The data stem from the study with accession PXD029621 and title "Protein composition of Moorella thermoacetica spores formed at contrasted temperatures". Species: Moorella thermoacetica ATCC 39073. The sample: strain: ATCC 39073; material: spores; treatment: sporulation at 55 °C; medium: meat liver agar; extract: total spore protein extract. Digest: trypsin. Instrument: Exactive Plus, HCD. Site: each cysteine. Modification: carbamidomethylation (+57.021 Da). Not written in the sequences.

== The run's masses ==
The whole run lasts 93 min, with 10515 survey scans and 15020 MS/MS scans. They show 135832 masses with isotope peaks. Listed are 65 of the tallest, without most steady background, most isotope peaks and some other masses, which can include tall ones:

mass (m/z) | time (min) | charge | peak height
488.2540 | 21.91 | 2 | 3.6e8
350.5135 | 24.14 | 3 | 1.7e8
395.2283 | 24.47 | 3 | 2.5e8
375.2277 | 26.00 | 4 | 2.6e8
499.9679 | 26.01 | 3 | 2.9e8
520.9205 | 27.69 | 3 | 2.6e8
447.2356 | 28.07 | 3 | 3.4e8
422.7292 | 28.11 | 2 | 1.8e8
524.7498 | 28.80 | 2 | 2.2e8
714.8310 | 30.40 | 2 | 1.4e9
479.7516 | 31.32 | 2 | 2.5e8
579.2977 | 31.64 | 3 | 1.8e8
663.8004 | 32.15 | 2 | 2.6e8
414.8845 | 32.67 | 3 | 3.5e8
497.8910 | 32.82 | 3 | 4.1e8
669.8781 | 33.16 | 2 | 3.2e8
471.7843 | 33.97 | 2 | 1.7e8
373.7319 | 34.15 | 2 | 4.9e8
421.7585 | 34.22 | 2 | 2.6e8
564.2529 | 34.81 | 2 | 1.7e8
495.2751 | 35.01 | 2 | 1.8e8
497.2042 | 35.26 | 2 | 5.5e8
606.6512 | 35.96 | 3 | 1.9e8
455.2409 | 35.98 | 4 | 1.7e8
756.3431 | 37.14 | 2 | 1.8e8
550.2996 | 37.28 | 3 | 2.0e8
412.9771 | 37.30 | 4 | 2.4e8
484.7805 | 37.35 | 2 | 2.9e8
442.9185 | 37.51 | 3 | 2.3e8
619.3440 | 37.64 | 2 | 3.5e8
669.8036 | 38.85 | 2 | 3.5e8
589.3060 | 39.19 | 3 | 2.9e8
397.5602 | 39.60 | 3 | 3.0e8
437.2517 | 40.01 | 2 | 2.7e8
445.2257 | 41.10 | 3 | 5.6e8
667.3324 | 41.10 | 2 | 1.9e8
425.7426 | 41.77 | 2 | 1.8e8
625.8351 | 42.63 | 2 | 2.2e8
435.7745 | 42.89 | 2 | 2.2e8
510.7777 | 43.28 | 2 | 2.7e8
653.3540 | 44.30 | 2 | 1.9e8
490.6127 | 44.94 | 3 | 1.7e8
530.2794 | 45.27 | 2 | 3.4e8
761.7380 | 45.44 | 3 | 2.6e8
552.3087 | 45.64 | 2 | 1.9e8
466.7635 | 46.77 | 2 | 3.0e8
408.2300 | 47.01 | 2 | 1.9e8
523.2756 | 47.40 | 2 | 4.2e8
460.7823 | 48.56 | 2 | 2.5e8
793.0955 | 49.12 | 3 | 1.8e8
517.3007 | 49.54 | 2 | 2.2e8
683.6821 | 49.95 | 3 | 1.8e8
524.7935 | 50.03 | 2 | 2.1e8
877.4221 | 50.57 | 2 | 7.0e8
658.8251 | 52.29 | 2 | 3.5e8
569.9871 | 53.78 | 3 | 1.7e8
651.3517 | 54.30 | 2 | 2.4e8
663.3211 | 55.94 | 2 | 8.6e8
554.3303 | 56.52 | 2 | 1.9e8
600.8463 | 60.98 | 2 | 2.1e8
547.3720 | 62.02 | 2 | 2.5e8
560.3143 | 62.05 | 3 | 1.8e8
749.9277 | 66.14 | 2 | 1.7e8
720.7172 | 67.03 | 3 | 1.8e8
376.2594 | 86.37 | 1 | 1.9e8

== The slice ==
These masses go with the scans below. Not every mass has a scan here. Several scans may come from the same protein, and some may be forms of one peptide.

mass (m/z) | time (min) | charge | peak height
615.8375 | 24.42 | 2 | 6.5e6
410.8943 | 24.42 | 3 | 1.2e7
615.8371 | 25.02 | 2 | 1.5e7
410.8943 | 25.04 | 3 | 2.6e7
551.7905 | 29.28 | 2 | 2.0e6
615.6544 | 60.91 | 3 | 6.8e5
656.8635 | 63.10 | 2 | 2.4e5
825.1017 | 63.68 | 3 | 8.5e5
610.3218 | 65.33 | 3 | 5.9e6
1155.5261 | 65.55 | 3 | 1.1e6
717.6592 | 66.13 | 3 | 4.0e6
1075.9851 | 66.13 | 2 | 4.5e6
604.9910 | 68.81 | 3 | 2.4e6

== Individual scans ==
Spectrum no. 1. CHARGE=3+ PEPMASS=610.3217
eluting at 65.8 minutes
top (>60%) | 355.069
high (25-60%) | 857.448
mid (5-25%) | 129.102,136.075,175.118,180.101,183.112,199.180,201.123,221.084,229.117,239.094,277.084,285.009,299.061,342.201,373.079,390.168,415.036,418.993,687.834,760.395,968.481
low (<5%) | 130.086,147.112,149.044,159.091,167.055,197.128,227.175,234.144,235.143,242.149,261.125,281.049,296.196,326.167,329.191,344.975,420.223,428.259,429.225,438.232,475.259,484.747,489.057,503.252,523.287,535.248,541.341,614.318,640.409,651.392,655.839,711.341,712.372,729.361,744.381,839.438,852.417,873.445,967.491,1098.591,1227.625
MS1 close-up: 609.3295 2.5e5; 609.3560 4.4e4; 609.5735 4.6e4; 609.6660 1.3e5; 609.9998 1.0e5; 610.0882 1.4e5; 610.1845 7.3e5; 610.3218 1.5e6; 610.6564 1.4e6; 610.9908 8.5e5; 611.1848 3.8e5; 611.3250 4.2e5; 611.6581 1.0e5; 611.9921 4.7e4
Suggested sequence: LDLLM(+15.99)EIQPPKDWSK
Certainty: 99%
Peak labels:
147.11,y1
234.14,y2
420.22,y3
535.25,y4
760.40,y6
857.45,y7
429.23,y7++
1098.59,y9
1227.63,y10
614.32,y10++
687.83,y11++
744.38,y12++
229.12,b2
342.20,b3
129.10,y1-H2O
130.09,y1-NH3
839.44,y7-H2O
967.49,y8-H2O
968.48,y8-NH3
484.75,y8-NH3++
655.84,y11-CH4SO++
201.12,a2
390.17,internal LM(+15.99)E
438.23,internal PPKD
503.25,internal LLM(+15.99)E
711.34,internal PPKDWS
159.09,immonium W

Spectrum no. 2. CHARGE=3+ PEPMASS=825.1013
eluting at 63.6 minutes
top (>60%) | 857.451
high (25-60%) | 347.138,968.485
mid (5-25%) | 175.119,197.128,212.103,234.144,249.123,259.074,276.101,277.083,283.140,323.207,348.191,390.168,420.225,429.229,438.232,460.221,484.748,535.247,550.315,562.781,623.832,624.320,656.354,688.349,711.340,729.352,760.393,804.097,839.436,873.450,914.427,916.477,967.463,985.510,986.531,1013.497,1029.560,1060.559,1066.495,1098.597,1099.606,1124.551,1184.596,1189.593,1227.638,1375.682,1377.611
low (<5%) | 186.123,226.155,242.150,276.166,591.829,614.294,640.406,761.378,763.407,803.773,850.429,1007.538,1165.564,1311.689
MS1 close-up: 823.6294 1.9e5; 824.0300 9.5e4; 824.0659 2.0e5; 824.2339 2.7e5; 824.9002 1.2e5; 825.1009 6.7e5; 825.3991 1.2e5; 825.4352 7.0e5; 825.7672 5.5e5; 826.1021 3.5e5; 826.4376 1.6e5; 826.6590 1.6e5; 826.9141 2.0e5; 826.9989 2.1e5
Relative to scan 1, the neutral mass is about 644.34 Da heavier. The peaks in common include scan 1's y2, y3, y4, y6, y7, y7++, y9 and y10. Shifted by that mass: that scan's b2 to 873.45 (b8 here), b3 to 986.53 (b9 here).
Suggested sequence: M(+15.99)QALGKLDLLM(+15.99)EIQPPKDWSK
Certainty: 99%
Peak labels:
234.14,y2
420.23,y3
535.25,y4
760.39,y6
857.45,y7
429.23,y7++
985.51,y8
1098.60,y9
1227.64,y10
1007.54,y17++
276.10,b2
347.14,b3
460.22,b4
873.45,b8
986.53,b9
1099.61,b10
550.32,b10++
623.83,b11++
1375.68,b12
688.35,b12++
839.44,y7-H2O
968.49,y8-NH3
484.75,y8-NH3++
212.10,b2-CH4SO
259.07,b2-NH3
283.14,b3-CH4SO
1311.69,b12-CH4SO
186.12,internal GK
226.16,internal PK
242.15,internal IQ
277.08,internal M(+15.99)E
323.21,internal PPK
390.17,internal LM(+15.99)E
438.23,internal PPKD
614.29,internal PKDWS
711.34,internal PPKDWS

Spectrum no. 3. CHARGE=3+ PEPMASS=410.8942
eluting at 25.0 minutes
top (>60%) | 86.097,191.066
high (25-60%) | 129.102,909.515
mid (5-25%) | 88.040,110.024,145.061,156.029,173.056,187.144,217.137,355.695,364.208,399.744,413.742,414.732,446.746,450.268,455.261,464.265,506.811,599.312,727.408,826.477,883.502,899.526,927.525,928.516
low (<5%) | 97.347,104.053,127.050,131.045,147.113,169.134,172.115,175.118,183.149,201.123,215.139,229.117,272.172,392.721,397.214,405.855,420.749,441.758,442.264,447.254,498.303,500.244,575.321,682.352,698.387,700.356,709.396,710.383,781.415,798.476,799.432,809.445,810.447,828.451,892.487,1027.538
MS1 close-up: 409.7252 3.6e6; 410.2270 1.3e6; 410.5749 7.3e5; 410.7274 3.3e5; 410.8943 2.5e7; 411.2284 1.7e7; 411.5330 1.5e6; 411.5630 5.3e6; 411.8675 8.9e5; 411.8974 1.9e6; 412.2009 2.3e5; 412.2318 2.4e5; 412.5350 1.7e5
Suggested sequence: KVVREDVTIDG
Certainty: 90%
Peak labels:
191.07,y2
727.41,b6
364.21,b6++
826.48,b7
413.74,b7++
927.53,b8
464.27,b8++
173.06,y2-H2O
709.40,b6-H2O
710.38,b6-NH3
355.70,b6-NH3++
809.45,b7-NH3
909.52,b8-H2O
455.26,b8-H2O++
899.53,a8
187.14,internal TI-CO
201.12,internal VT
215.14,internal TI
229.12,internal ID
500.24,internal VRED
86.10,immonium L/I
88.04,immonium D

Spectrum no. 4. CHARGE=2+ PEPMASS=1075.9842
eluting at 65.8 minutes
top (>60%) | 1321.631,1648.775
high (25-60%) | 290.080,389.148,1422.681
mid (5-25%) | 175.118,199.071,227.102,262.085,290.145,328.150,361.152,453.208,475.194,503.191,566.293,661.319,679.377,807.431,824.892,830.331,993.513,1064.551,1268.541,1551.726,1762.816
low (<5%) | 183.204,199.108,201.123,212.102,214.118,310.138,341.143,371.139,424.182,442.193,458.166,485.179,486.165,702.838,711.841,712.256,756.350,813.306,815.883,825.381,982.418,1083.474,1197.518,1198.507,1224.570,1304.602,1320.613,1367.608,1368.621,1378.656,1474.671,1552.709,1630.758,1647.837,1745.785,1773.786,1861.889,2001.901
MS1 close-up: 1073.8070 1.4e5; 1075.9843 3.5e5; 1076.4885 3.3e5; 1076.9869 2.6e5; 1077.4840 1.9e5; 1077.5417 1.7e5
Suggested sequence: CEVNPETPCAWQLIYDR
Certainty: 99%
Peak labels:
175.12,y1
290.15,y2
453.21,y3
566.29,y4
679.38,y5
807.43,y6
993.51,y7
1064.55,y8
1224.57,y9
1321.63,y10
661.32,y10++
1422.68,y11
711.84,y11++
1551.73,y12
1648.78,y13
824.89,y13++
1762.82,y14
1861.89,y15
290.08,b2
389.15,b3
503.19,b4
830.33,b7
1304.60,y10-NH3
702.84,y11-H2O++
1630.76,y13-H2O
815.88,y13-H2O++
1745.79,y14-NH3
371.14,b3-H2O
485.18,b4-H2O
486.17,b4-NH3
712.26,b6-NH3
813.31,b7-NH3
262.09,a2
361.15,a3
475.19,a4
199.11,internal TP
212.10,internal NP
214.12,internal VN
227.10,internal PE
310.14,internal PET-H2O
328.15,internal PET
341.14,internal NPE
442.19,internal NPET
756.35,internal PCAWQL

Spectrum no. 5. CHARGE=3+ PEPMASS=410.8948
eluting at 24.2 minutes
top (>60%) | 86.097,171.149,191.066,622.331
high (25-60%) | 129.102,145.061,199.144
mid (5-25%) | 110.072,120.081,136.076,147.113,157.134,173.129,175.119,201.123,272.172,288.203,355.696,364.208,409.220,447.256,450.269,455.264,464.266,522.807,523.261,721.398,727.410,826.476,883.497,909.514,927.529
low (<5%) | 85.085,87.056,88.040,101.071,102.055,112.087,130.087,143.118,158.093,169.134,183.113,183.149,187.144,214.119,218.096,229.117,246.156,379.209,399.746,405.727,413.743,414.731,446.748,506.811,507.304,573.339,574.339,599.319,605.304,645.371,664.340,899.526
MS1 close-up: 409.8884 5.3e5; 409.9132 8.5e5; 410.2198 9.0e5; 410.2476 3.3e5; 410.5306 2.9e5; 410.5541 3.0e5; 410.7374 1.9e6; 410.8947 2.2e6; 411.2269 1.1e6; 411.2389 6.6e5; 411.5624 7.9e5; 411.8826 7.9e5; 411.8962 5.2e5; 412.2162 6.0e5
Same precursor as scan 3. The peaks in common include scan 3's b6, b6++, b7, b7++, b8, b8++ and y2.
Suggested sequence: KVVREDVTIDG
Certainty: 90%
Peak labels:
191.07,y2
727.41,b6
364.21,b6++
826.48,b7
413.74,b7++
927.53,b8
464.27,b8++
355.70,b6-NH3++
909.51,b8-H2O
455.26,b8-H2O++
899.53,a8
86.10,immonium L/I
88.04,immonium D
102.06,immonium E
112.09,immonium R-NH3
Another precursor seems to contribute: VVVNYAR (2+), giving y1 175.12, b2 199.14, y2 246.16, y3 409.22, y4 523.26, y5 622.33, y6 721.40

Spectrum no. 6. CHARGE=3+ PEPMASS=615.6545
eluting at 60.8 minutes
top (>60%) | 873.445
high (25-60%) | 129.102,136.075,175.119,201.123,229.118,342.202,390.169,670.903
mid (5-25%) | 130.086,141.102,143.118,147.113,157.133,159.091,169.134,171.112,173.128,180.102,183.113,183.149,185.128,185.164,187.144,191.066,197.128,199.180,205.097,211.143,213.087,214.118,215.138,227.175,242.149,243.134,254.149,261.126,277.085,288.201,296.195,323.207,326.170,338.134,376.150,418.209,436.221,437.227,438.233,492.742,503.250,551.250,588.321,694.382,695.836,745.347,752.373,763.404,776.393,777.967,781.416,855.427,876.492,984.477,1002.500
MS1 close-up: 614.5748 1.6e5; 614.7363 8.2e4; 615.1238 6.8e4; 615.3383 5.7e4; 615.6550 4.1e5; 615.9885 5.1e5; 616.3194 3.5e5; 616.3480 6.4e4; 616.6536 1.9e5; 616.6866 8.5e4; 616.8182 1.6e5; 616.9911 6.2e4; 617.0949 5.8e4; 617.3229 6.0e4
Against scan 1, this peptide measures about 16.00 Da heavier. Shared peaks include scan 1's b2, b3 and y1. Moved by the same mass, divided by the ion's charge: that scan's y3 to 436.22, y4 to 551.25, y6 to 776.39, y7 to 873.45, y7++ to 437.23.
Suggested sequence: LDLLM(+15.99)EIQPPKDW(+15.99)SK
Certainty: 75%
Could also be: other, 25%
Peak labels:
147.11,y1
436.22,y3
551.25,y4
776.39,y6
873.45,y7
437.23,y7++
695.84,y11++
752.37,y12++
229.12,b2
342.20,b3
129.10,y1-H2O
130.09,y1-NH3
418.21,y3-H2O
855.43,y7-H2O
984.48,y8-NH3
492.74,y8-NH3++
201.12,a2
323.21,internal PPK
390.17,internal LM(+15.99)E
438.23,internal PPKD
503.25,internal LLM(+15.99)E
159.09,immonium W

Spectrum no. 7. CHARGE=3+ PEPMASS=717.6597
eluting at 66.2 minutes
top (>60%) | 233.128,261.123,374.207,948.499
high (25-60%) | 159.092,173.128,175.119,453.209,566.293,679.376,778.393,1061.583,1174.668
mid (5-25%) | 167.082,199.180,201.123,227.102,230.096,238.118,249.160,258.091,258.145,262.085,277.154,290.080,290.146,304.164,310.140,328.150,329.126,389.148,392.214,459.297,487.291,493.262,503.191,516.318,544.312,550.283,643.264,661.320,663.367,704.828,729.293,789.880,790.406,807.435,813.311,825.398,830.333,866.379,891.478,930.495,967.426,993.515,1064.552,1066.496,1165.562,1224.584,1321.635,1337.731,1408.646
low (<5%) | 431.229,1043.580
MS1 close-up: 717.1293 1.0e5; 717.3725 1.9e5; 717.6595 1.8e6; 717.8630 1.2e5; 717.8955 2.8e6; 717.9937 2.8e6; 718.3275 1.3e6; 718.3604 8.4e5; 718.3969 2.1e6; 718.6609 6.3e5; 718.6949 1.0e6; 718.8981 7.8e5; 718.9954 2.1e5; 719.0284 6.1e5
Same neutral mass as scan 4, in a different charge state and at about the same time. The peaks in common include that scan's y4, y5, y6, y7, y8, y9, y10 and y10++.
Suggested sequence: CEVNPETPCAWQLIYDR
Certainty: 99%
Peak labels:
175.12,y1
290.15,y2
453.21,y3
566.29,y4
679.38,y5
807.44,y6
993.52,y7
1064.55,y8
1224.58,y9
1321.64,y10
661.32,y10++
290.08,b2
389.15,b3
503.19,b4
729.29,b6
830.33,b7
790.41,y6-NH3
813.31,b7-NH3
262.09,a2
310.14,internal PET-H2O
328.15,internal PET
329.13,internal PCA
643.26,internal PCAWQ
159.09,immonium W
Another precursor seems to contribute: PYLLGIDIGTSGTK (2+), giving b2 261.12, b3 374.21, y4 392.21, b4 487.29, y5 493.26, b5 544.31, y6 550.28, y7 663.37, y8 778.39, y9 891.48, y10 948.50, b10 1043.58, y11 1061.58, y12 1174.67, y13 1337.73

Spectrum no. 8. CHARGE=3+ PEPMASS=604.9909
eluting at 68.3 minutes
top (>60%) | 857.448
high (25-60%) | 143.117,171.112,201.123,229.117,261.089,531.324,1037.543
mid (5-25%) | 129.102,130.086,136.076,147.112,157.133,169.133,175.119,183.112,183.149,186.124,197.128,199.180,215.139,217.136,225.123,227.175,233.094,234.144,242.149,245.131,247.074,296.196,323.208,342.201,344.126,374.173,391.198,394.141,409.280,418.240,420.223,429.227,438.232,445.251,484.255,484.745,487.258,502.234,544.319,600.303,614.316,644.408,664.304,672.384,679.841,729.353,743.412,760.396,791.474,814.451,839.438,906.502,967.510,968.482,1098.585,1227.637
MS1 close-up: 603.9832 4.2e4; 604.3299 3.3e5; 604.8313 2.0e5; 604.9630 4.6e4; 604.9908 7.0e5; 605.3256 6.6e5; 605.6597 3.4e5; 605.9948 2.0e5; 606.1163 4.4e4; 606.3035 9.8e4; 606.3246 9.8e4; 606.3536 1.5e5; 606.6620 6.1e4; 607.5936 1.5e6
Compared with scan 1, the neutral mass is about 15.99 Da lighter. The peaks in common include that scan's y2, y3, y6, y7, y7++, y9, y10 and y10++. Shifted by that mass, divided by the ion's charge: scan 1's y11++ to 679.84.
Suggested sequence: LDLLMEIQPPKDWSK
Certainty: 99%
Peak labels:
147.11,y1
234.14,y2
420.22,y3
760.40,y6
857.45,y7
429.23,y7++
1098.59,y9
1227.64,y10
614.32,y10++
679.84,y11++
229.12,b2
342.20,b3
129.10,y1-H2O
130.09,y1-NH3
839.44,y7-H2O
968.48,y8-NH3
484.26,y8-H2O++
484.75,y8-NH3++
201.12,a2
323.21,internal PPK
374.17,internal LME
438.23,internal PPKD
487.26,internal LLME
502.23,internal MEIQ

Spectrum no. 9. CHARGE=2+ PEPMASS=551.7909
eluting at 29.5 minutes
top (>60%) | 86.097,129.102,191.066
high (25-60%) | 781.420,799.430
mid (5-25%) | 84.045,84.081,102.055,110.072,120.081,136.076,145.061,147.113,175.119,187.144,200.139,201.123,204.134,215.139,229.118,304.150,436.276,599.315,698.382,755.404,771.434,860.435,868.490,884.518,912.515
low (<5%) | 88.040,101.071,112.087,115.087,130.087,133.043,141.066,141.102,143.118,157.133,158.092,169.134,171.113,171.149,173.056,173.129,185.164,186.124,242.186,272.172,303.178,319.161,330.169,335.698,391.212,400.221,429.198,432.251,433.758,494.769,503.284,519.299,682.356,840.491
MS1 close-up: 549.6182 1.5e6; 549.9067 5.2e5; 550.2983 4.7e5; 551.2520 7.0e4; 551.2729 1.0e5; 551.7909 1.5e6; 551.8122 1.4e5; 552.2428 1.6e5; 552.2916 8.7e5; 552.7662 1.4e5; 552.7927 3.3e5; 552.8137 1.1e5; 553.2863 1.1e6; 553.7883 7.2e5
Compared with scan 3, the neutral mass is about 128.09 Da lighter. Recurring here: scan 3's y2. Shifted by that mass, divided by the ion's charge: scan 3's b6 to 599.32 (b5 here), b7 to 698.38 (b6 here), b8 to 799.43 (b7 here), b8++ to 400.22 (b7++ here).
Suggested sequence: VVREDVTIDG
Certainty: 90%
Peak labels:
191.07,y2
304.15,y3
599.32,b5
698.38,b6
799.43,b7
400.22,b7++
912.52,b8
173.06,y2-H2O
781.42,b7-H2O
391.21,b7-H2O++
171.15,a2
771.43,a7
884.52,a8
173.13,internal VT-CO
187.14,internal TI-CO
201.12,internal VT
215.14,internal TI
229.12,internal ID
84.05,immonium E-H2O
86.10,immonium L/I
88.04,immonium D
102.06,immonium E
112.09,immonium R-NH3

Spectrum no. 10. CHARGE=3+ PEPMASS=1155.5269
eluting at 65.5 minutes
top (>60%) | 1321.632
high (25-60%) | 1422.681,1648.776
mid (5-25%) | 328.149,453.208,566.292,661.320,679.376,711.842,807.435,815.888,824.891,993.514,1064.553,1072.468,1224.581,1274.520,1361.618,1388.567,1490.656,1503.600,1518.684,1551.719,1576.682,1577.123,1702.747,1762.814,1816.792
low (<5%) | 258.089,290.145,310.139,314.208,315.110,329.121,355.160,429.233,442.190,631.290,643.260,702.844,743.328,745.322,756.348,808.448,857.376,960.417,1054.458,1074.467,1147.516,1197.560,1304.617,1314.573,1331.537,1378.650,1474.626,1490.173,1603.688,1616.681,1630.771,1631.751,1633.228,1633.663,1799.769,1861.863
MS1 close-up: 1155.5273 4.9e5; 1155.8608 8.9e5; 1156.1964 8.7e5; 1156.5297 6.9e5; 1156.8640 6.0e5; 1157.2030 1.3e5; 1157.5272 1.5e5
Relative to scan 7, the neutral mass is about 1313.60 Da heavier. Recurring here: that scan's y4, y5, y6, y7, y8, y9, y10 and y10++. Shifted by that mass: scan 7's b2 to 1603.69 (b16 here), b3 to 1702.75 (b17 here), b4 to 1816.79 (b18 here).
Suggested sequence: SILN(+0.98)GPCGGSQGGKCEVNPETPCAWQLIYDR
Certainty: 98%
Peak labels:
290.15,y2
453.21,y3
566.29,y4
679.38,y5
807.44,y6
993.51,y7
1064.55,y8
1224.58,y9
1321.63,y10
661.32,y10++
1422.68,y11
711.84,y11++
1551.72,y12
1648.78,y13
824.89,y13++
1762.81,y14
1361.62,y24++
1490.17,y26++
1518.68,y27++
314.21,b3
429.23,b4
857.38,b9
1072.47,b11
1474.63,b15
1603.69,b16
1702.75,b17
1816.79,b18
702.84,y11-H2O++
1630.77,y13-H2O
1631.75,y13-NH3
815.89,y13-H2O++
1054.46,b11-H2O
1799.77,b18-NH3
258.09,internal PC
310.14,internal PET-H2O
315.11,internal GPC
328.15,internal PET
442.19,internal NPET
643.26,internal PCAWQ
756.35,internal PCAWQL

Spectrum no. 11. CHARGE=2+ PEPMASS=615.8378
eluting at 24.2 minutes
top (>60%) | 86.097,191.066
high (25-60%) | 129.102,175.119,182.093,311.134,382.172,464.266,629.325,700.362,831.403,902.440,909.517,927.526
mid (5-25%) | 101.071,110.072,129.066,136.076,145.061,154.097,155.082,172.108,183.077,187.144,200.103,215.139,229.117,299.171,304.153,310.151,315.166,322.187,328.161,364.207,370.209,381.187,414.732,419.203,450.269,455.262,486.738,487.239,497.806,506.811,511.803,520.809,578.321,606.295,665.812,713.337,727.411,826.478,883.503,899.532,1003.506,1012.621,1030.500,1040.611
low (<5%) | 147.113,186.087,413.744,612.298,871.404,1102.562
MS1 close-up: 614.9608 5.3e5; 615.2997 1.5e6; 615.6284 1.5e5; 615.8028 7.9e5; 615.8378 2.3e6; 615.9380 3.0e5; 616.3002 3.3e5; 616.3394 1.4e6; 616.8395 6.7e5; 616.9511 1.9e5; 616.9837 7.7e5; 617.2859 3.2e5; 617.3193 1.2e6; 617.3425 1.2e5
The same neutral mass as scan 3, in a different charge state. Shared peaks include scan 3's b6, b6++, b7, b7++, b8, b8++ and y2.
Suggested sequence: KVVREDVTIDG
Certainty: 99%
Peak labels:
191.07,y2
304.15,y3
1003.51,y9
727.41,b6
364.21,b6++
826.48,b7
413.74,b7++
927.53,b8
464.27,b8++
1040.61,b9
520.81,b9++
578.32,b10++
909.52,b8-H2O
455.26,b8-H2O++
511.80,b9-H2O++
899.53,a8
1012.62,a9
86.10,immonium L/I
Another precursor seems to contribute: QAQAMAPVEER (2+), giving y1 175.12, b2 200.10, b3 328.16, y5 629.33, y6 700.36, y7 831.40, y8 902.44, y9 1030.50

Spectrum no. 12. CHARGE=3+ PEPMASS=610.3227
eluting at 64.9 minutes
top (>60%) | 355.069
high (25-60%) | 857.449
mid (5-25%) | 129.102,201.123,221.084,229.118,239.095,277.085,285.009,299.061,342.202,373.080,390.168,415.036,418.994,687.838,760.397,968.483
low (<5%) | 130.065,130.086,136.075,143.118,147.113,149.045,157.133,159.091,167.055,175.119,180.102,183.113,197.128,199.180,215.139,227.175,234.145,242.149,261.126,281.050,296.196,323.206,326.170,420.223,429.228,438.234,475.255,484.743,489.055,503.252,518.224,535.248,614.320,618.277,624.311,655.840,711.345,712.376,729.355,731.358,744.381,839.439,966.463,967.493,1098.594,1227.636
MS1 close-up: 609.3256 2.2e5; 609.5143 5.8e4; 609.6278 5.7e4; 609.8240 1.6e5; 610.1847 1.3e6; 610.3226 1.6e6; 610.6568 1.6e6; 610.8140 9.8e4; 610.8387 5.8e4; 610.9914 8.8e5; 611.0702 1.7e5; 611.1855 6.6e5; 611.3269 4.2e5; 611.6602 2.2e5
The same precursor as scan 1. Shared peaks include scan 1's y6, y7, y7++, y9, y10, y10++, y11++ and y12++.
Suggested sequence: LDLLM(+15.99)EIQPPKDWSK
Certainty: 99%
Peak labels:
147.11,y1
234.15,y2
420.22,y3
535.25,y4
760.40,y6
857.45,y7
429.23,y7++
1098.59,y9
1227.64,y10
614.32,y10++
687.84,y11++
744.38,y12++
229.12,b2
342.20,b3
731.36,b6
129.10,y1-H2O
130.09,y1-NH3
518.22,y4-NH3
839.44,y7-H2O
967.49,y8-H2O
968.48,y8-NH3
484.74,y8-NH3++
655.84,y11-CH4SO++
201.12,a2
323.21,internal PPK
390.17,internal LM(+15.99)E
438.23,internal PPKD
503.25,internal LLM(+15.99)E
624.31,internal PPKDW
711.35,internal PPKDWS
159.09,immonium W

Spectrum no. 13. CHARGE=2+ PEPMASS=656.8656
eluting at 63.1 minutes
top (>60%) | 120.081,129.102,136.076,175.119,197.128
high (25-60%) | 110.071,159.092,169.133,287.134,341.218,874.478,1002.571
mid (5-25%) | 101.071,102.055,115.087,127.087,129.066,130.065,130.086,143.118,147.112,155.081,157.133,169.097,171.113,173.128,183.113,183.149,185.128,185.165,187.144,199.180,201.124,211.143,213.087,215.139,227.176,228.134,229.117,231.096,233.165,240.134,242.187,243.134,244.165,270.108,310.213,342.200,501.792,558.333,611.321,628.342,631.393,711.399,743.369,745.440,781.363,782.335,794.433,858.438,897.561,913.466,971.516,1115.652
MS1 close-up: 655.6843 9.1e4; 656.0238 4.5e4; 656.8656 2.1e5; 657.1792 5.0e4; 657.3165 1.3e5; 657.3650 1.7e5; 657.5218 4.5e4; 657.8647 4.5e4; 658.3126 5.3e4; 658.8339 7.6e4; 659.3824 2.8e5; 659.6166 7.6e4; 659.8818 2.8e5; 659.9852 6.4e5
Compared with scan 1, the neutral mass is about 516.23 Da lighter. The peaks in common include that scan's b2, b3 and y1. Moved by the same mass: scan 1's y6 to 244.17 (y2 here), y7 to 341.22 (y3 here), y10 to 711.40 (y6 here).
Suggested sequence: LDLLM(+15.99)EIQPPK
Certainty: 99%
Peak labels:
147.11,y1
244.17,y2
341.22,y3
711.40,y6
858.44,y7
971.52,y8
229.12,b2
342.20,b3
129.10,y1-H2O
130.09,y1-NH3
794.43,y7-CH4SO
201.12,a2
101.07,immonium Q
102.06,immonium E

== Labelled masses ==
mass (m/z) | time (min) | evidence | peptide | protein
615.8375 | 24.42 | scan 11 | KVVREDVTIDG | Zinc-finger protein (Q2RJ83)
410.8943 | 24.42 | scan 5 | KVVREDVTIDG | Zinc-finger protein (Q2RJ83)
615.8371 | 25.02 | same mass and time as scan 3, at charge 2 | KVVREDVTIDG | Zinc-finger protein (Q2RJ83)
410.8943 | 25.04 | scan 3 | KVVREDVTIDG | Zinc-finger protein (Q2RJ83)
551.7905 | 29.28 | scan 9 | VVREDVTIDG | Zinc-finger protein (Q2RJ83)
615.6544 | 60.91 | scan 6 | LDLLM(+15.99)EIQPPKDW(+15.99)SK (uncertain) | Zinc-finger protein (Q2RJ83), if the peptide is right
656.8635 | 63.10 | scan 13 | LDLLM(+15.99)EIQPPK | Zinc-finger protein (Q2RJ83)
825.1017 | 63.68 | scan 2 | M(+15.99)QALGKLDLLM(+15.99)EIQPPKDWSK | Zinc-finger protein (Q2RJ83)
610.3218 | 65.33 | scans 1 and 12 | LDLLM(+15.99)EIQPPKDWSK | Zinc-finger protein (Q2RJ83)
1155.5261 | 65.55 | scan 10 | SILN(+0.98)GPCGGSQGGKCEVNPETPCAWQLIYDR | Zinc-finger protein (Q2RJ83)
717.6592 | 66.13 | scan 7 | CEVNPETPCAWQLIYDR | Zinc-finger protein (Q2RJ83)
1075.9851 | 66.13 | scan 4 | CEVNPETPCAWQLIYDR | Zinc-finger protein (Q2RJ83)
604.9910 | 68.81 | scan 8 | LDLLMEIQPPKDWSK | Zinc-finger protein (Q2RJ83)

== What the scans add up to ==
- Scans 1, 2, 3, 4, 5, 7, 8, 9, 10, 11, 12 and 13: 7 peptides of Zinc-finger protein (Moth_1192, Q2RJ83). These scans cover residues 155-206 and 214-224 of its 224 residues. Scan 6 may belong here too.